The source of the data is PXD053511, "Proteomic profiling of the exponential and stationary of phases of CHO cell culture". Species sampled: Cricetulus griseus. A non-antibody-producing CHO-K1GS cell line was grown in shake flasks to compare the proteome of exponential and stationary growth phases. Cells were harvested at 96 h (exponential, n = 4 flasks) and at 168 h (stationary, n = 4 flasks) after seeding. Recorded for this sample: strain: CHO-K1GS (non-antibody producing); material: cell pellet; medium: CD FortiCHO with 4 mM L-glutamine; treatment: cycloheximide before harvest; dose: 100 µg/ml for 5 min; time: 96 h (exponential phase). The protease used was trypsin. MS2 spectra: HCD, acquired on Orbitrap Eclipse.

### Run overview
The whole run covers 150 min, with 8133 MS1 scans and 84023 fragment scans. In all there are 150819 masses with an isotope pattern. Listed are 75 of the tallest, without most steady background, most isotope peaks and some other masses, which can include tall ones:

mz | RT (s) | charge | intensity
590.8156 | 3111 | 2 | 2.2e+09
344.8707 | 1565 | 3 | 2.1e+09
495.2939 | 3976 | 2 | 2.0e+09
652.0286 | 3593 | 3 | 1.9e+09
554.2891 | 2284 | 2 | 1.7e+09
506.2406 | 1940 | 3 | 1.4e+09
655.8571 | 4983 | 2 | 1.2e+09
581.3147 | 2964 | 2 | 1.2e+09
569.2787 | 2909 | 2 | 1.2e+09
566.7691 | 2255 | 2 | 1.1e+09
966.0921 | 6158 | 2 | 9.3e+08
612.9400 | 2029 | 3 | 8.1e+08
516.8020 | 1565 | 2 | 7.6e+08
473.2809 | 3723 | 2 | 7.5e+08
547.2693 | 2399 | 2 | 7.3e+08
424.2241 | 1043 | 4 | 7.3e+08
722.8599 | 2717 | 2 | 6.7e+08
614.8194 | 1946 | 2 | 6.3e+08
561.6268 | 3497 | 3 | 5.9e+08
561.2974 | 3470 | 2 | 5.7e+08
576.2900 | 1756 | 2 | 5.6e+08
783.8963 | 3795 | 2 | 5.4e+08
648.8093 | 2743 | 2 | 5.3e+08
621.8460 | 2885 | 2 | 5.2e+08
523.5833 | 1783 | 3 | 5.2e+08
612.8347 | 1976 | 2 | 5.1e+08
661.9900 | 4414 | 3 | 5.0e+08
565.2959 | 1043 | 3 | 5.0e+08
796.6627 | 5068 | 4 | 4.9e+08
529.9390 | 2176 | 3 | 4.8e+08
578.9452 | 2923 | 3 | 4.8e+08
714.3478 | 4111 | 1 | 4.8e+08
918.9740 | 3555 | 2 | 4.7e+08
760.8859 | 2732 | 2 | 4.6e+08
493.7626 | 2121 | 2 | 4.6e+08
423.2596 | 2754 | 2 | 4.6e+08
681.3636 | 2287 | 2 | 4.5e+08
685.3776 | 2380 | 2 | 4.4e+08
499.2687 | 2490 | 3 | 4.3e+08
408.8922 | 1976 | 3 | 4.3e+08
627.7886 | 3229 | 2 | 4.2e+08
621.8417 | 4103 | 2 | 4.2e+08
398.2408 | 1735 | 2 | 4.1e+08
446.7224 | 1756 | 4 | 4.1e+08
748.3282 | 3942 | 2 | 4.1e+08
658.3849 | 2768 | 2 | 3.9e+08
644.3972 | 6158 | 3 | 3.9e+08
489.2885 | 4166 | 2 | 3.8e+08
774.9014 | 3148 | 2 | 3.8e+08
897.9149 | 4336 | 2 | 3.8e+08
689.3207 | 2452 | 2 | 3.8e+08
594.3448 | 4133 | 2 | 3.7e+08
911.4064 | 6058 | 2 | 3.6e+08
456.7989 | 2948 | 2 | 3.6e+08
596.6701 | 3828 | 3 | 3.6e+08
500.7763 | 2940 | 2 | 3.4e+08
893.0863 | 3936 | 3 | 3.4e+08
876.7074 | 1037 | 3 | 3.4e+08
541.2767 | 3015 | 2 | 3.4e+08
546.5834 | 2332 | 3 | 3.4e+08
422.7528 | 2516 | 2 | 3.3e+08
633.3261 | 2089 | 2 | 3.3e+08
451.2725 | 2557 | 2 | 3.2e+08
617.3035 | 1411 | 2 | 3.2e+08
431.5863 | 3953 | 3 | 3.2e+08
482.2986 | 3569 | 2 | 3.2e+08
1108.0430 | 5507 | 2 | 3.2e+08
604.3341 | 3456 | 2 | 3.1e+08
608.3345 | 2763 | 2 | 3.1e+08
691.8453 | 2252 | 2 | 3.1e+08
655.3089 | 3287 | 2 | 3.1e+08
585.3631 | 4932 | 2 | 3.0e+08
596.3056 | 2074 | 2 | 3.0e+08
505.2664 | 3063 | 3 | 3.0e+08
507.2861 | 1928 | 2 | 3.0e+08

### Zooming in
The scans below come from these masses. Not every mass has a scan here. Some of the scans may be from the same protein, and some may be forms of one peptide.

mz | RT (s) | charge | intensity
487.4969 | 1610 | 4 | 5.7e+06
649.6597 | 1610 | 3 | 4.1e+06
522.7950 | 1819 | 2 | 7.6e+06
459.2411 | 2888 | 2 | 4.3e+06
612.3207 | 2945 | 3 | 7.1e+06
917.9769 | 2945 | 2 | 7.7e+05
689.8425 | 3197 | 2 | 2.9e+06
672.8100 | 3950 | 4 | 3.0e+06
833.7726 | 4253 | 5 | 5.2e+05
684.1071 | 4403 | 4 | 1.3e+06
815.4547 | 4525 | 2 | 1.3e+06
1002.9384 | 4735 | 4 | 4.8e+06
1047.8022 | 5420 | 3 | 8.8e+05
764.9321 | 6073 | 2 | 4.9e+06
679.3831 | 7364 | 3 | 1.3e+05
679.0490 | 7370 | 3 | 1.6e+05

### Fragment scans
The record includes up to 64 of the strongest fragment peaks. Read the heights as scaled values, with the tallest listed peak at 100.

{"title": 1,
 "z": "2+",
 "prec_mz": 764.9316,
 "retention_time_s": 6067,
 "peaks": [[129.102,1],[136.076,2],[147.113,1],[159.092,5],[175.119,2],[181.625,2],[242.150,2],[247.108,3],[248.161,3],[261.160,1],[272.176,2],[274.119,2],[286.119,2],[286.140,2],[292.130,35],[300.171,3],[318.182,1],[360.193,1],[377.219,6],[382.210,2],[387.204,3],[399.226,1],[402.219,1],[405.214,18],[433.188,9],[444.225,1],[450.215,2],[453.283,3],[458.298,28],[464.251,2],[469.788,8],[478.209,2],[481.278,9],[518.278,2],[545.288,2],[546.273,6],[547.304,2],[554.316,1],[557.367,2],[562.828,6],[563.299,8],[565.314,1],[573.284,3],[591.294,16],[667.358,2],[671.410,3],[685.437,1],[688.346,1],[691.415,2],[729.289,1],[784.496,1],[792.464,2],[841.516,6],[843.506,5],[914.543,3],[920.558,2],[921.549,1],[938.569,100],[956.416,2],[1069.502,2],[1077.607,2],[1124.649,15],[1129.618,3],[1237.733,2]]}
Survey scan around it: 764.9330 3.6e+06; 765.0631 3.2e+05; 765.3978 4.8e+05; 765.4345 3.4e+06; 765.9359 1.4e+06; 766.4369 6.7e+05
Putative IDs:
1. SGFLWPGLNVPLTK	99%
Peak assignments: y1-H2O at 129.102 | y1 at 147.113 | imm. W at 159.092 | y2 at 248.161 | int(FL) at 261.160 | int(LW-CO) at 272.176 | b3-H2O at 274.119 | b3 at 292.130 | int(LW) at 300.171 | int(GFL) at 318.182 | a4 at 377.219 | int(PGLN) at 382.210 | b4-H2O at 387.204 | b4 at 405.214 | y4 at 458.298 | y9(2+) at 469.788 | int(PGLNV) at 481.278 | y10-NH3(2+) at 554.316 | y5 at 557.367 | y10(2+) at 562.828 | a5 at 563.299 | b5-H2O at 573.284 | b5 at 591.294 | y6 at 671.410 | b6 at 688.346 | y7 at 784.496 | y8 at 841.516 | y9-H2O at 920.558 | y9-NH3 at 921.549 | y9 at 938.569 | y10 at 1124.649 | y11 at 1237.733
Apparently also in the isolation window: IQVPNC[Carbamidomethyl]DEIFYAGTGNLLLR, charge 3, m/z 765.06; its peaks: y1 at 175.119 | b2 at 242.150 | y6 at 685.437 | y8 at 843.506 | y9 at 914.543 | b8 at 956.416 | b9 at 1069.502 | y10 at 1077.607

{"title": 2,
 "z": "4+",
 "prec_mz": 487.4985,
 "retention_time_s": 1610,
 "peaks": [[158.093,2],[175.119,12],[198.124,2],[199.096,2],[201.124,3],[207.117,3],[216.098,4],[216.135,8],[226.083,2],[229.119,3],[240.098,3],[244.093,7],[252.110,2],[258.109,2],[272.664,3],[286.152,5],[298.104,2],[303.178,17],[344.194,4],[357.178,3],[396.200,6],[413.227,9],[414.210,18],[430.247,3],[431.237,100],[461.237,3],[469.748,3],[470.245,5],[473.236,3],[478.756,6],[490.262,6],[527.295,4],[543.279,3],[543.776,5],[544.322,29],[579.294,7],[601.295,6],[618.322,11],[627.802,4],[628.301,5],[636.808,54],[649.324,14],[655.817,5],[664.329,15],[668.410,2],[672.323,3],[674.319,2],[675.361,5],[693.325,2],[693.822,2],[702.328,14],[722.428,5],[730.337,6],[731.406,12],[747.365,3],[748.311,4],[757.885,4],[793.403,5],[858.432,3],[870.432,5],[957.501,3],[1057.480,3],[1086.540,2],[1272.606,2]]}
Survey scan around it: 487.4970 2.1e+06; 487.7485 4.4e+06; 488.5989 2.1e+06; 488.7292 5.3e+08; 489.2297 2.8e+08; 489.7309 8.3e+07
Putative IDs:
1. SKQEQEKVEADMIQQR	99%
Peak assignments: y1-NH3 at 158.093 | y1 at 175.119 | b2-H2O at 198.124 | int(VE-CO) at 201.124 | b2 at 216.135 | int(VE) at 229.119 | int(QE-H2O) at 240.098 | int(QE) at 258.109 | y4(2+) at 272.664 | y2-NH3 at 286.152 | y2 at 303.178 | b3 at 344.194 | y3-H2O at 413.227 | y3-NH3 at 414.210 | y3 at 431.237 | b8-H2O(2+) at 470.245 | b4 at 473.236 | y4-NH3 at 527.295 | b9(2+) at 543.776 | y4 at 544.322 | b10(2+) at 579.294 | b5 at 601.295 | b11-H2O(2+) at 627.802 | b11-NH3(2+) at 628.301 | b11(2+) at 636.808 | y5 at 675.361 | b12-H2O(2+) at 693.325 | b12-NH3(2+) at 693.822 | b12(2+) at 702.328 | b6 at 730.337 | b7 at 858.432 | b8 at 957.501 | b9 at 1086.540 | b11 at 1272.606

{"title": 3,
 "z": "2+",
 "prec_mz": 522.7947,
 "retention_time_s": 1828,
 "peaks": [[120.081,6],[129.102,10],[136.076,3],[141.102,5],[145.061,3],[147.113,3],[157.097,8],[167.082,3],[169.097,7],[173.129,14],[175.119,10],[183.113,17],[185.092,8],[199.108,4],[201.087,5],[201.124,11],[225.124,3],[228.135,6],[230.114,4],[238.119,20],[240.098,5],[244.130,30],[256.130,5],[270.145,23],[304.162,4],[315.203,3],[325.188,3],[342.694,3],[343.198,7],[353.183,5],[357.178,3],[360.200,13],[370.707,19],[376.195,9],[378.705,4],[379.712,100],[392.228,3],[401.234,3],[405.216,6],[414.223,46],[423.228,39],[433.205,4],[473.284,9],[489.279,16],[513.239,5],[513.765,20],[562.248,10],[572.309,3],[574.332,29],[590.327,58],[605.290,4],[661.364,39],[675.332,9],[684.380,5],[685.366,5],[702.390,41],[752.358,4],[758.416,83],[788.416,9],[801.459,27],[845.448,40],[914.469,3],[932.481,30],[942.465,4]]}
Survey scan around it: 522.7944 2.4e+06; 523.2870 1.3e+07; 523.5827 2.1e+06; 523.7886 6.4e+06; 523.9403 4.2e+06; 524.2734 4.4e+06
Putative IDs:
1. SGVVQTIGQR	99%
Peak assignments: b2 at 145.061 | y1 at 175.119 | b3 at 244.130 | a4 at 315.203 | b4-H2O at 325.188 | y6-H2O(2+) at 342.694 | b4 at 343.198 | y3 at 360.200 | y7-H2O(2+) at 392.228 | y7(2+) at 401.234 | y4 at 473.284 | b6 at 572.309 | y5 at 574.332 | y6-H2O at 684.380 | y6-NH3 at 685.366 | y6 at 702.390 | y7 at 801.459
Apparently also in the isolation window: LSSPATLNSR, charge 2, m/z 523.29; its peaks: b2 at 201.124 | y3 at 376.195 | y4 at 489.279 | y5 at 590.327 | y6 at 661.364 | y7 at 758.416 | y8 at 845.448 | y9 at 932.481

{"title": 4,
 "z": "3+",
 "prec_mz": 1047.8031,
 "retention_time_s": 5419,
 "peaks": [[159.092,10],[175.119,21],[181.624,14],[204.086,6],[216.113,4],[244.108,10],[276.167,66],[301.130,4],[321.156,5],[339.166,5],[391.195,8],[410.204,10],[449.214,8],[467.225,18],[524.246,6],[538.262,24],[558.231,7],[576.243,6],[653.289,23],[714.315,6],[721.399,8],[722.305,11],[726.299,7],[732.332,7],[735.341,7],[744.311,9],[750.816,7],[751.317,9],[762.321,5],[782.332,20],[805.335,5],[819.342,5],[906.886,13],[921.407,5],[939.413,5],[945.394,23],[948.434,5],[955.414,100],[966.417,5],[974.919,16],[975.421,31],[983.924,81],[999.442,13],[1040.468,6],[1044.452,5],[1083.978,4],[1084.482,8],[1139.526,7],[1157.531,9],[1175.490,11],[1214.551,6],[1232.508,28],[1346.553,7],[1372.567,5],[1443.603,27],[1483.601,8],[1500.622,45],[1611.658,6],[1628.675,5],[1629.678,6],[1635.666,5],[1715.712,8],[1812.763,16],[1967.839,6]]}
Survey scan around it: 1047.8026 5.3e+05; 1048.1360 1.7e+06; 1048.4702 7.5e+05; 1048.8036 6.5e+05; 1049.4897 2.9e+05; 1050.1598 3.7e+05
Putative IDs:
1. GWSGSTWGGVSIGPPSQGPNGETYEDFDTR	99%
Peak assignments: imm. W at 159.092 | y1 at 175.119 | a2 at 216.113 | b2 at 244.108 | y2 at 276.167 | int(WGG) at 301.130 | int(GPPS) at 339.166 | y3 at 391.195 | int(PPSQ) at 410.204 | int(PPSQG) at 467.225 | y4 at 538.262 | b6-H2O at 558.231 | b6 at 576.243 | y5 at 653.289 | y12(2+) at 722.305 | b7-H2O at 744.311 | y13(2+) at 750.816 | y13(2+) isotope at 751.317 | b7 at 762.321 | y6 at 782.332 | b8 at 819.342 | y16(2+) at 906.886 | y7 at 945.394 | y17(2+) at 955.414 | y18-H2O(2+) at 974.919 | y18-H2O(2+) isotope at 975.421 | y18(2+) at 983.924 | y19(2+) at 1040.468 | b11-H2O at 1044.452 | y20(2+) at 1083.978 | y20(2+) isotope at 1084.482 | b12-H2O at 1157.531 | y9 at 1175.490 | b13-H2O at 1214.551 | y10 at 1232.508 | y11 at 1346.553 | y12 at 1443.603 | y13-NH3 at 1483.601 | y13 at 1500.622 | y14-NH3 at 1611.658 | y14 at 1628.675 | y14 isotope at 1629.678 | y15 at 1715.712 | y16 at 1812.763

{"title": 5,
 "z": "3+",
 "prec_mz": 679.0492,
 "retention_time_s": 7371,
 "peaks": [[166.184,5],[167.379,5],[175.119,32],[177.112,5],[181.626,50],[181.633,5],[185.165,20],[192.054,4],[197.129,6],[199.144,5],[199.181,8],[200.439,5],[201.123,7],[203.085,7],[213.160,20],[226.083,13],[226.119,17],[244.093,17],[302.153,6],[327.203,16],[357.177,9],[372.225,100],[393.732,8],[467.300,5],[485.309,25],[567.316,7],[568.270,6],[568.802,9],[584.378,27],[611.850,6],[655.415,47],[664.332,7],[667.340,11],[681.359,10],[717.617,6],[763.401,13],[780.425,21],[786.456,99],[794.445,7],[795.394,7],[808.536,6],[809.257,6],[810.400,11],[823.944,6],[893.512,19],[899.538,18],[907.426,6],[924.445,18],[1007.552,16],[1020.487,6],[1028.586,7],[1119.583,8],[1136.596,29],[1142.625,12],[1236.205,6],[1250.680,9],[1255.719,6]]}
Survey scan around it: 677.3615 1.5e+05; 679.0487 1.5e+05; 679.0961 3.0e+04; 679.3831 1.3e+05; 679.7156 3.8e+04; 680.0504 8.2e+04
Putative IDs:
1. LVNPDQLLNEIMAVLPQK	99%
Peak assignments: a2 at 185.165 | int(MA) at 203.085 | b2 at 213.160 | int(PQ) at 226.119 | int(DQ) at 244.093 | int(MAV) at 302.153 | b3 at 327.203 | int(DQL) at 357.177 | y3 at 372.225 | y7(2+) at 393.732 | y4-H2O at 467.300 | y4 at 485.309 | int(PDQLL) at 567.316 | y5 at 584.378 | y6 at 655.415 | b6 at 667.340 | int(PDQLLN) at 681.359 | b7-NH3 at 763.401 | b7 at 780.425 | y7 at 786.456 | b8 at 893.512 | y8 at 899.538 | b9 at 1007.552 | y9 at 1028.586 | b10 at 1136.596 | y10 at 1142.625 | y11 at 1255.719

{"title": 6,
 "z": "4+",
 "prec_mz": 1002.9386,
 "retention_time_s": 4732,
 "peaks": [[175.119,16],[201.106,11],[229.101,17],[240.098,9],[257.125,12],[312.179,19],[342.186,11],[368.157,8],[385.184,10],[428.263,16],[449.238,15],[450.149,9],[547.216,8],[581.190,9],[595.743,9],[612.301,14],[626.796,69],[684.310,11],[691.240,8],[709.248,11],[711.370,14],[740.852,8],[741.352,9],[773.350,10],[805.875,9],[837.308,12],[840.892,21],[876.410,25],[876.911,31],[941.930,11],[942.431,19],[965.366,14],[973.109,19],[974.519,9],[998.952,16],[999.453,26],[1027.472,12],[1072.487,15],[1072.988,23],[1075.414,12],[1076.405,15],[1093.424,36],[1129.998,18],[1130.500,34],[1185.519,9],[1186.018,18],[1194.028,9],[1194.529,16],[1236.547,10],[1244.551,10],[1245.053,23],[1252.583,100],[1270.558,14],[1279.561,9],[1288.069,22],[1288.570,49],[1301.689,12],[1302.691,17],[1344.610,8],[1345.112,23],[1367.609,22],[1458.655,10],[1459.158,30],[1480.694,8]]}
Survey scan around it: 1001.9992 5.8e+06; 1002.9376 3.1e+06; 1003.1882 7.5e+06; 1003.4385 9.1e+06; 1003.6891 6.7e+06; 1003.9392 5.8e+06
Putative IDs:
1. GTMC[Carbamidomethyl]MQQQQPMLSTQDFNMAAEIDPQNSDVYHHR	99%
Peak assignments: y1 at 175.119 | int(PM-CO) at 201.106 | int(PM) at 229.101 | int(QQ) at 257.125 | y2 at 312.179 | int(PML) at 342.186 | int(QQQ) at 385.184 | y3 at 449.238 | b4 at 450.149 | b5 at 581.190 | y4 at 612.301 | y10(2+) at 626.796 | y11(2+) at 684.310 | b6-H2O at 691.240 | b6 at 709.248 | y5 at 711.370 | y12(2+) at 740.852 | y12(2+) isotope at 741.352 | b7 at 837.308 | y14(2+) at 840.892 | y15(2+) at 876.410 | y15(2+) isotope at 876.911 | y16(2+) at 941.930 | y16(2+) isotope at 942.431 | b8 at 965.366 | y17(2+) at 998.952 | y17(2+) isotope at 999.453 | y8 at 1027.472 | y18(2+) at 1072.487 | y18(2+) isotope at 1072.988 | b9-H2O at 1075.414 | b9-NH3 at 1076.405 | b9 at 1093.424 | y19(2+) at 1129.998 | y19(2+) isotope at 1130.500 | y20-NH3(2+) at 1185.519 | y20-NH3(2+) isotope at 1186.018 | y20(2+) at 1194.028 | y20(2+) isotope at 1194.529 | y21(2+) at 1244.551 | y21(2+) isotope at 1245.053 | y10 at 1252.583 | y22-NH3(2+) at 1279.561 | y22(2+) at 1288.069 | y22(2+) isotope at 1288.570 | y23(2+) at 1344.610 | y23(2+) isotope at 1345.112 | y11 at 1367.609 | y25(2+) at 1458.655 | y25(2+) isotope at 1459.158 | y12 at 1480.694

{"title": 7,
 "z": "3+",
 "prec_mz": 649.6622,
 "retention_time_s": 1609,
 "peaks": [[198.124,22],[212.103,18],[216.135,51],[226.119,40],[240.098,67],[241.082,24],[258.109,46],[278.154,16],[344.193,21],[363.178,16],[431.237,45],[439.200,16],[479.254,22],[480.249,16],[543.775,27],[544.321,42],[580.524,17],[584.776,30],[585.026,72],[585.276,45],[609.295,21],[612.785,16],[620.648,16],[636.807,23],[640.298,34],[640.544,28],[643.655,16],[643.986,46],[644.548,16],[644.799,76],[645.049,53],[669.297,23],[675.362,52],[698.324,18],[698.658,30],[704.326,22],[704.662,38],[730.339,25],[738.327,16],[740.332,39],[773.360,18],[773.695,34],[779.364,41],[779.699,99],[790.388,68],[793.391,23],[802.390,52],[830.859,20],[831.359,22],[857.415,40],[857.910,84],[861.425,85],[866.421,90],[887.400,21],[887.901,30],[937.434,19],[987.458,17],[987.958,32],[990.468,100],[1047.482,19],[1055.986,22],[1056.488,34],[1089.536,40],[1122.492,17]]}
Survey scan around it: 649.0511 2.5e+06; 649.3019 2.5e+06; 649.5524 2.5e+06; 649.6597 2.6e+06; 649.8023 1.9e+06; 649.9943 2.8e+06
Same neutral mass as scan 2, at another charge and at about the same time. Recurring here: that scan's b2, b3, b6, b9(2+), b11(2+), y3, y4 and y5.
Putative IDs:
1. SKQEQEKVEADMIQQR	99%
Peak assignments: b2-H2O at 198.124 | b2 at 216.135 | b3 at 344.193 | y3 at 431.237 | b8(2+) at 479.254 | b9(2+) at 543.775 | y4 at 544.321 | y15(3+) at 620.648 | b11(2+) at 636.807 | precursor-H2O(3+) at 643.655 | precursor-NH3(3+) at 643.986 | y5 at 675.362 | b6 at 730.339 | y6-NH3 at 773.360 | y6 at 790.388 | y13-H2O(2+) at 793.391 | y13(2+) at 802.390 | y14-H2O(2+) at 857.415 | y14-NH3(2+) at 857.910 | y7 at 861.425 | y14(2+) at 866.421 | y8 at 990.468 | y9 at 1089.536
Apparently also in the isolation window: EQPQHTVIADHSQSASHMETTMK, charge 4, m/z 649.05; its peaks: b2 at 258.109 | y2 at 278.154 | y4 at 480.249 | y5 at 609.295 | y6 at 740.332 | y10 at 1122.492

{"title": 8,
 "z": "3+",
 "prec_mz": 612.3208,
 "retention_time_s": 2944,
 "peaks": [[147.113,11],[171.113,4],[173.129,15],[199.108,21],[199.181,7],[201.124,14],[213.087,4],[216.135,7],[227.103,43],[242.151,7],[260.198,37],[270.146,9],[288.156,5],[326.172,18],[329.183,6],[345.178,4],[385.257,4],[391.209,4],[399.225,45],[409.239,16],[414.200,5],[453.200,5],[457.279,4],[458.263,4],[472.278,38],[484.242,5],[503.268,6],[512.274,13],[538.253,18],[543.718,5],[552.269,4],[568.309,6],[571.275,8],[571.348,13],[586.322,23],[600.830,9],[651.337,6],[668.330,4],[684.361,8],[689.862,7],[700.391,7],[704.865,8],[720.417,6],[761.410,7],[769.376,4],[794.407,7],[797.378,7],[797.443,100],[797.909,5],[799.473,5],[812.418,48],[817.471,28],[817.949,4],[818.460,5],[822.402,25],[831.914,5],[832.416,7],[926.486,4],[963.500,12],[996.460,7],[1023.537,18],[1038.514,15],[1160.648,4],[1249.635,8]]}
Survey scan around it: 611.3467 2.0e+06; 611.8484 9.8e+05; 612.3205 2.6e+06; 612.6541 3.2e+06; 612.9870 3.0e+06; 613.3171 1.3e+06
Putative IDs:
1. GALSKEPEPEPEVPDIK	99%
Peak assignments: y1 at 147.113 | int(LS-CO) at 173.129 | int(EP-CO) at 199.108 | int(LS) at 201.124 | int(PD) at 213.087 | int(SK) at 216.135 | int(EP) at 227.103 | b3 at 242.151 | y2 at 260.198 | int(PEV) at 326.172 | b4 at 329.183 | int(SKE) at 345.178 | y7(2+) at 399.225 | int(EPEP) at 453.200 | b5 at 457.279 | int(LSKE) at 458.263 | y4 at 472.278 | int(KEPE) at 484.242 | y9-H2O(2+) at 503.268 | y9(2+) at 512.274 | int(PEVPD) at 538.253 | int(PEPEV) at 552.269 | b6-H2O at 568.309 | y5 at 571.348 | b6 at 586.322 | int(PEVPDI) at 651.337 | y6 at 700.391 | b8-H2O at 794.407 | y7 at 797.443 | b8 at 812.418 | y8 at 926.486 | y9 at 1023.537 | b10 at 1038.514 | y11 at 1249.635
Apparently also in the isolation window: AASDIAM[Oxidation]TELPPTHPIR, charge 3, m/z 612.65; its peaks: y3 at 385.257 | y6 at 720.417 | y7 at 817.471 | y10 at 1160.648

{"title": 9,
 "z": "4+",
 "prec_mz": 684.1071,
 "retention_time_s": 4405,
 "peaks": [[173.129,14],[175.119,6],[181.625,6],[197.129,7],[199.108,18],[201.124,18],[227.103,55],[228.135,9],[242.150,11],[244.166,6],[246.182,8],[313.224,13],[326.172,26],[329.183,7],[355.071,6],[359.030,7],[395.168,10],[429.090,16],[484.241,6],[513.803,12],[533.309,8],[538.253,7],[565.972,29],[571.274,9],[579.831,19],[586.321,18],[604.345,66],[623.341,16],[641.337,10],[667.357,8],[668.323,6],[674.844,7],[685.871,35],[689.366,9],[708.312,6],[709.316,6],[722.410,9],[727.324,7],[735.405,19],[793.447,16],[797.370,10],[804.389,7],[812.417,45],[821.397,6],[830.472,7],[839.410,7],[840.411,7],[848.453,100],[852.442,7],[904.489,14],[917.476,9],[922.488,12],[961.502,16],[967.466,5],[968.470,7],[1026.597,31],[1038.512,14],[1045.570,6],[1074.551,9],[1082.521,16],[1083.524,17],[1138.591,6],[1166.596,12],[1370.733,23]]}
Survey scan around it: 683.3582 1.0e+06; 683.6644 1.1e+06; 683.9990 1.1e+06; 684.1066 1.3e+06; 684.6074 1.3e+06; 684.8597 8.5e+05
Relative to scan 8, the neutral mass is about 898.46 Da heavier. Recurring here: that scan's b3, b4, b6, b8 and b10. Shifted by that mass, divided by the ion's charge: scan 8's y1 to 1045.570 (y8 here), y4 to 1370.733 (y11 here), y7(2+) to 848.453 (y14(2+) here), y9(2+) to 961.502 (y16(2+) here).
Putative IDs:
1. GALSKEPEPEPEVPDIKLDWQEVK	99%
Peak assignments: int(LS-CO) at 173.129 | int(VP) at 197.129 | int(EP-CO) at 199.108 | int(LS) at 201.124 | int(EP) at 227.103 | b3 at 242.150 | y2 at 246.182 | int(PEV) at 326.172 | b4 at 329.183 | int(KEPE) at 484.241 | int(PEVPD) at 538.253 | y14(3+) at 565.972 | y9(2+) at 579.831 | b6 at 586.321 | y16(3+) at 641.337 | y11(2+) at 685.871 | y5 at 689.366 | y12(2+) at 735.405 | y6 at 804.389 | b8 at 812.417 | y14(2+) at 848.453 | y7 at 917.476 | y16(2+) at 961.502 | b10 at 1038.512 | y8 at 1045.570 | y18(2+) at 1074.551 | y11 at 1370.733
Apparently also in the isolation window: EHQPFSLQC[Carbamidomethyl]EAVYEALK, charge 3, m/z 683.66; its peaks: b3 at 395.168 | y5 at 623.341 | y6 at 722.410 | y7 at 793.447 | b7 at 839.410 | y8 at 922.488 | b8 at 967.466 | y9 at 1082.521

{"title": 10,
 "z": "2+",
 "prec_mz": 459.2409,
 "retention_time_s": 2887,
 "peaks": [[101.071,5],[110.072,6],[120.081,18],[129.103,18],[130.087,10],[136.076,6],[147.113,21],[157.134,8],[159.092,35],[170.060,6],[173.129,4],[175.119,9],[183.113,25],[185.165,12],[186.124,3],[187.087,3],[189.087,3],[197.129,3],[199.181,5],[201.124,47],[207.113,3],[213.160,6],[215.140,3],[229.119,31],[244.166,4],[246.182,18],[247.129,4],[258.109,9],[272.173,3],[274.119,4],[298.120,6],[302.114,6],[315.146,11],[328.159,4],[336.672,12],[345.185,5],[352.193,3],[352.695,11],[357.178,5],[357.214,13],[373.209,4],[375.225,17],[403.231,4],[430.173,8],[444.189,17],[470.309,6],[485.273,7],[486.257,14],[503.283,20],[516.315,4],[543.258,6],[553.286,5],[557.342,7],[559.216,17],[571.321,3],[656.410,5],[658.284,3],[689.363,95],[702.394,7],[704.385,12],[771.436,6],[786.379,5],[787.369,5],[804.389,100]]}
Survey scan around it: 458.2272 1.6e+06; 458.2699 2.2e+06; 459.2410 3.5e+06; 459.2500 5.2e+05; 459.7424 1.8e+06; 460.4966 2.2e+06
Against scan 9, the neutral mass is about 1815.93 Da lighter. Shared peaks include scan 9's y2, y5 and y6.
Putative IDs:
1. LDWQEVK	99%
Peak assignments: imm. Q at 101.071 | y1-H2O at 129.103 | y1-NH3 at 130.087 | y1 at 147.113 | imm. W at 159.092 | a2 at 201.124 | b2 at 229.119 | y2 at 246.182 | int(QE) at 258.109 | int(DW-CO) at 274.119 | int(DW) at 302.114 | int(WQ) at 315.146 | y5-NH3(2+) at 336.672 | y5(2+) at 345.185 | int(QEV) at 357.178 | y3-H2O at 357.214 | y3 at 375.225 | int(DWQ) at 430.173 | int(WQE) at 444.189 | y4-H2O at 485.273 | y4-NH3 at 486.257 | y4 at 503.283 | b4 at 543.258 | int(DWQE) at 559.216 | y5 at 689.363 | y6-H2O at 786.379 | y6-NH3 at 787.369 | y6 at 804.389

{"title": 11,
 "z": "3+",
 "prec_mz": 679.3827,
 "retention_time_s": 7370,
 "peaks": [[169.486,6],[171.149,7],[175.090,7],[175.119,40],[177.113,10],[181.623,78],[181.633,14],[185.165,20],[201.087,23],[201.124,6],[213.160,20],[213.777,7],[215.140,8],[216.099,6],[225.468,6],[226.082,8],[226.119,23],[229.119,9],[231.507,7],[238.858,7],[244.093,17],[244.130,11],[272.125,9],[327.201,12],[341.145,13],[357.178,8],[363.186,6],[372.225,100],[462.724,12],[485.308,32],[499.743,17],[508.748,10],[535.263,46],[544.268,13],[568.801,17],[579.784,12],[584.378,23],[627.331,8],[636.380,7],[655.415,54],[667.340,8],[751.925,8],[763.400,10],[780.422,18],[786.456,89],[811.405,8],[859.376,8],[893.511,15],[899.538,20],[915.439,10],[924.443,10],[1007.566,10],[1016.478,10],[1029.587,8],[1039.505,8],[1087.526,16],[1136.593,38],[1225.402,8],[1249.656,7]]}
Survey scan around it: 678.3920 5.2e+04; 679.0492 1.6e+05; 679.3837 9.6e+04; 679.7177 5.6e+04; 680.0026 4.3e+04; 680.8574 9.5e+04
Putative IDs:
1. LVNPDQLLNEIMAVLPQK via the M+1 peak	99%
Peak assignments: a2 at 185.165 | b2 at 213.160 | int(DQ-CO) at 216.099 | int(PQ) at 226.119 | int(DQ) at 244.093 | b3 at 327.201 | int(PDQ) at 341.145 | int(DQL) at 357.178 | y3 at 372.225 | y4 at 485.308 | y5 at 584.378 | y6 at 655.415 | b6 at 667.340 | b7-NH3 at 763.400 | b7 at 780.422 | y7 at 786.456 | b8 at 893.511 | y8 at 899.538 | b10 at 1136.593

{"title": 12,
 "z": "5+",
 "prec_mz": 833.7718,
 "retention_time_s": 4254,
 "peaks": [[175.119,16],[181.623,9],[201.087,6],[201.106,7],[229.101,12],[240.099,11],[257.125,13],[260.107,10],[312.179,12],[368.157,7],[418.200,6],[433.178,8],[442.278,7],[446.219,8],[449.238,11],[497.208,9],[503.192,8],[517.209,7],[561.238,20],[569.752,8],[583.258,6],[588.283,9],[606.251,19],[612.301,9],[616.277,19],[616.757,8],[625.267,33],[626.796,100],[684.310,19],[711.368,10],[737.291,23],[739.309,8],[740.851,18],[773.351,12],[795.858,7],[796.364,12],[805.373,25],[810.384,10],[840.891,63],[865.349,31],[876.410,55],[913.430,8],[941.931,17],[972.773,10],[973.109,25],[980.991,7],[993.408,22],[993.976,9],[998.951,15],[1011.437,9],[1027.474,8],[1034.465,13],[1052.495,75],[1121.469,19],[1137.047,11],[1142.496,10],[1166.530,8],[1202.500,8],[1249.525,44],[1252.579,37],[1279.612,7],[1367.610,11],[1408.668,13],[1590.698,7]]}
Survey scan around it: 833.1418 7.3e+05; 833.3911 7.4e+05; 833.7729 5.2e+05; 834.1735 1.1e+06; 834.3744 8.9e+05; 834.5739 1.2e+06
Compared with scan 6, the neutral mass is about 156.10 Da heavier. Shared peaks include that scan's y10(2+), y11, y11(2+), y12(2+), y14(2+), y15(2+), y16(2+) and y17(2+). Moved by the same mass: that scan's b4 to 606.251 (b5 here), b5 to 737.291 (b6 here), b6 to 865.349 (b7 here), b7 to 993.408 (b8 here), b8 to 1121.469 (b9 here).
Putative IDs:
1. RGTMC[Carbamidomethyl]MQQQQPMLSTQDFNMAAEIDPQNSDVYHHR	99%
Peak assignments: y1 at 175.119 | int(AE) at 201.087 | int(PM-CO) at 201.106 | int(PM) at 229.101 | int(QQ) at 257.125 | int(MQ) at 260.107 | y2 at 312.179 | y10(3+) at 418.200 | b7(2+) at 433.178 | b4 at 446.219 | y3 at 449.238 | b8(2+) at 497.208 | b9(2+) at 561.238 | y9-NH3(2+) at 569.752 | b5 at 606.251 | y4 at 612.301 | b10-NH3(2+) at 616.757 | b10(2+) at 625.267 | y10(2+) at 626.796 | y11(2+) at 684.310 | y5 at 711.368 | b6 at 737.291 | b12(2+) at 739.309 | y12(2+) at 740.851 | b13(2+) at 795.858 | b13(2+) isotope at 796.364 | y13(2+) at 805.373 | y14(2+) at 840.891 | b7 at 865.349 | y15(2+) at 876.410 | y7 at 913.430 | y16(2+) at 941.931 | y25(3+) at 972.773 | y25(3+) isotope at 973.109 | b8 at 993.408 | y17(2+) at 998.951 | b17(2+) at 1011.437 | y8 at 1027.474 | b9 at 1121.469 | b10 at 1249.525 | y10 at 1252.579 | y11 at 1367.610 | b13 at 1590.698

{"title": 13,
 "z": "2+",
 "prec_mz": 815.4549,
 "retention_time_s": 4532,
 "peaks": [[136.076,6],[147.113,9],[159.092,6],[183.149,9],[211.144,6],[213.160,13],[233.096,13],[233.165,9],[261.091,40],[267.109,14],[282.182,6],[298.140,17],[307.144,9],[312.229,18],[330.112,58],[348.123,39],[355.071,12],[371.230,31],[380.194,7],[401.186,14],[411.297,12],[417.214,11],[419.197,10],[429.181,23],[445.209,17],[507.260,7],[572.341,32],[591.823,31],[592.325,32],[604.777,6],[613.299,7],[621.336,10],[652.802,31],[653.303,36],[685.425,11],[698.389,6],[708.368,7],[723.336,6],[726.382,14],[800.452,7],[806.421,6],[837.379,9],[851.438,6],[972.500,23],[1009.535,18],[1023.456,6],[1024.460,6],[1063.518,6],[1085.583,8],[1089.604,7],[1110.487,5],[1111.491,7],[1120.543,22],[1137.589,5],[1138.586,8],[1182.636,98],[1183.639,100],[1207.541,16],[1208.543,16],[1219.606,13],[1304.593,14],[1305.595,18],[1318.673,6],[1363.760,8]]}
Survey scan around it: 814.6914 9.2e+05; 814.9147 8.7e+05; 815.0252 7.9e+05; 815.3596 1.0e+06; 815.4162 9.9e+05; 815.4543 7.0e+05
Putative IDs:
1. VLVVVGN[Deamidated]GNGAAGFAVGK	50%
2. VLVVVGNGN[Deamidated]GAAGFAVGK	30%
Peak assignments under the best match: y1 at 147.113 | b2 at 213.160 | b3 at 312.229 | b4 at 411.297 | y12 at 1063.518 | y13 at 1120.543 | y14 at 1219.606 | y15 at 1318.673

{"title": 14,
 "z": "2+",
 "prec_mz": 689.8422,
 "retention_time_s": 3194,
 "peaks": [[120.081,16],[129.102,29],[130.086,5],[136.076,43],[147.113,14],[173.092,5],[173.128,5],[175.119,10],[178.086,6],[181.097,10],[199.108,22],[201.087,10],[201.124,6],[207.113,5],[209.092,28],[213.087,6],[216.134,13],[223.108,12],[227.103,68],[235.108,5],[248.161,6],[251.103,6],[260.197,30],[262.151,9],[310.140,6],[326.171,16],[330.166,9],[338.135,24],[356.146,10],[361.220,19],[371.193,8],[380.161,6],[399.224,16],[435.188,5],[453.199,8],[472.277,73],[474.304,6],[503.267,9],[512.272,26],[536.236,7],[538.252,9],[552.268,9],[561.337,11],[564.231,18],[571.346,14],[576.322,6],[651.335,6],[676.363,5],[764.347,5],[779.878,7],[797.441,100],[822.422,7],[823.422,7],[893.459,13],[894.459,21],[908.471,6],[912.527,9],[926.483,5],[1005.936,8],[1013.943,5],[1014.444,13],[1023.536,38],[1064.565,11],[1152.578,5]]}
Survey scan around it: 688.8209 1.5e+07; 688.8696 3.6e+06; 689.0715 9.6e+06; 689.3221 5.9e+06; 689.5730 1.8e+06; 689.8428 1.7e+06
Compared with scan 8, the neutral mass is about 456.27 Da lighter. Shared peaks include that scan's y2, y4, y5, y7, y7(2+), y8, y9 and y9(2+). Shifted by that mass: scan 8's b8 to 356.146 (b3 here).
Putative IDs:
1. EPEPEPEVPDIK	99%
Peak assignments: y1-H2O at 129.102 | y1-NH3 at 130.086 | y1 at 147.113 | a2 at 199.108 | b2-H2O at 209.092 | int(PD) at 213.087 | b2 at 227.103 | y2 at 260.197 | int(PEV) at 326.171 | b3-H2O at 338.135 | b3 at 356.146 | y7(2+) at 399.224 | b4-H2O at 435.188 | b4 at 453.199 | y4 at 472.277 | y9-H2O(2+) at 503.267 | y9(2+) at 512.272 | int(PEVPD) at 538.252 | int(PEPEV) at 552.268 | b5-H2O at 564.231 | y5 at 571.346 | int(PEVPDI) at 651.335 | y7 at 797.441 | y8-H2O at 908.471 | y8 at 926.483 | y9 at 1023.536 | y10 at 1152.578
Apparently also in the isolation window: YSFLSKPVDENHQQDGDDDSLVSR, charge 4, m/z 688.57; its peaks: y1 at 175.119 | b2 at 251.103 | y2 at 262.151 | y3 at 361.220 | y4 at 474.304 | y5 at 561.337 | y6 at 676.363

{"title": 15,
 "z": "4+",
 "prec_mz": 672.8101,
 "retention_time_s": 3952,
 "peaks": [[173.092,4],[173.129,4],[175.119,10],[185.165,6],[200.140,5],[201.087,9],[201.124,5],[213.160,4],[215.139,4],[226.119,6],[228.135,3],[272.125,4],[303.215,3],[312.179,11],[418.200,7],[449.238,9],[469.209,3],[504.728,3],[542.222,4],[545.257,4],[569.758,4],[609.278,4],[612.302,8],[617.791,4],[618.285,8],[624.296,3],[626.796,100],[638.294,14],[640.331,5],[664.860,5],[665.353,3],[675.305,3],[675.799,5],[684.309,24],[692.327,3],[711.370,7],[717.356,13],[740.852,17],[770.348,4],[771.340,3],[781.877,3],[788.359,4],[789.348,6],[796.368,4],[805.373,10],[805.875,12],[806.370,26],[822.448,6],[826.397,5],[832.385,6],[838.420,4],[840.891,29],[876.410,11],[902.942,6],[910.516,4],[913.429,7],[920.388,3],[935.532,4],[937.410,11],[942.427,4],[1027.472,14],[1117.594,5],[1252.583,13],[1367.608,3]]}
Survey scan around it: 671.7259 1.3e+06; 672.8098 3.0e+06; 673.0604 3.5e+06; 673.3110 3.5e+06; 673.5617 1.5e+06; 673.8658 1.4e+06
Compared with scan 6, the neutral mass is about 1320.51 Da lighter. Recurring here: that scan's y8, y10, y10(2+), y11, y11(2+), y12(2+), y14(2+) and y15(2+).
Putative IDs:
1. LSTQDFNMAAEIDPQNSDVYHHR	99%
Peak assignments: int(AE-CO) at 173.092 | a2 at 173.129 | y1 at 175.119 | int(AE) at 201.087 | b2 at 201.124 | int(PQ) at 226.119 | int(AAE) at 272.125 | y2 at 312.179 | y10(3+) at 418.200 | y3 at 449.238 | int(PQNSD) at 542.222 | b5 at 545.257 | y9-NH3(2+) at 569.758 | y4 at 612.302 | y10-H2O(2+) at 617.791 | y10-NH3(2+) at 618.285 | y10(2+) at 626.796 | b6-NH3 at 675.305 | y11-NH3(2+) at 675.799 | y11(2+) at 684.309 | b6 at 692.327 | y5 at 711.370 | y12(2+) at 740.852 | b7-H2O at 788.359 | b7-NH3 at 789.348 | y13(2+) at 805.373 | y13(2+) isotope at 805.875 | b7 at 806.370 | y6 at 826.397 | y14-NH3(2+) at 832.385 | y14(2+) at 840.891 | y15(2+) at 876.410 | y7 at 913.429 | b8-NH3 at 920.388 | b8 at 937.410 | y8 at 1027.472 | y10 at 1252.583 | y11 at 1367.608

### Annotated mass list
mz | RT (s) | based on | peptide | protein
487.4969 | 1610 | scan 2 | SKQEQEKVEADMIQQR | Mrps5
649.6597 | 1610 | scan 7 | SKQEQEKVEADMIQQR | Mrps5
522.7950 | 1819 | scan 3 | SGVVQTIGQR | Mrps5
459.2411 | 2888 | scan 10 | LDWQEVK | Mrps5
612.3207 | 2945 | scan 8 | GALSKEPEPEPEVPDIK | Mrps5
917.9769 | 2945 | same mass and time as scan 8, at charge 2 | GALSKEPEPEPEVPDIK | Mrps5
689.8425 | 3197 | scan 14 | EPEPEPEVPDIK | Mrps5
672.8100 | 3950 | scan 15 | LSTQDFNMAAEIDPQNSDVYHHR | Mitochondrial import receptor subunit TOM70 (A0A8C2L7S6)
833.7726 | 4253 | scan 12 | RGTMC[Carbamidomethyl]MQQQQPMLSTQDFNMAAEIDPQNSDVYHHR | Mitochondrial import receptor subunit TOM70 (A0A8C2L7S6)
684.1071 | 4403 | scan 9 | GALSKEPEPEPEVPDIKLDWQEVK | Mrps5
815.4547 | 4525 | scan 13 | VLVVVGN[Deamidated]GNGAAGFAVGK (only a guess) | Mrps5, if the peptide is right
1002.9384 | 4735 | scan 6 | GTMC[Carbamidomethyl]MQQQQPMLSTQDFNMAAEIDPQNSDVYHHR | Mitochondrial import receptor subunit TOM70 (A0A8C2L7S6)
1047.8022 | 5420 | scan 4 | GWSGSTWGGVSIGPPSQGPNGETYEDFDTR | Mrps5
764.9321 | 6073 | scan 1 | SGFLWPGLNVPLTK | Mrps5
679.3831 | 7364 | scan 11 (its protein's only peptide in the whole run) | LVNPDQLLNEIMAVLPQK via the M+1 peak | Melk (rests on one peptide)
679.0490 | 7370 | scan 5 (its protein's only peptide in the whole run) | LVNPDQLLNEIMAVLPQK | Melk (rests on one peptide)

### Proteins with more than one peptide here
- Scans 1, 2, 3, 4, 7, 8, 9, 10 and 14: 8 peptides of Small ribosomal subunit protein uS5m (Mrps5, G3H025). These scans cover residues 138-177, 193-222 and 390-413 of its 431 residues. Scan 13 may belong here too.
- Scans 6, 12 and 15: 3 peptides of Mitochondrial import receptor subunit TOM70 (A0A8C2L7S6). These scans cover residues 378-412 of its 624 residues.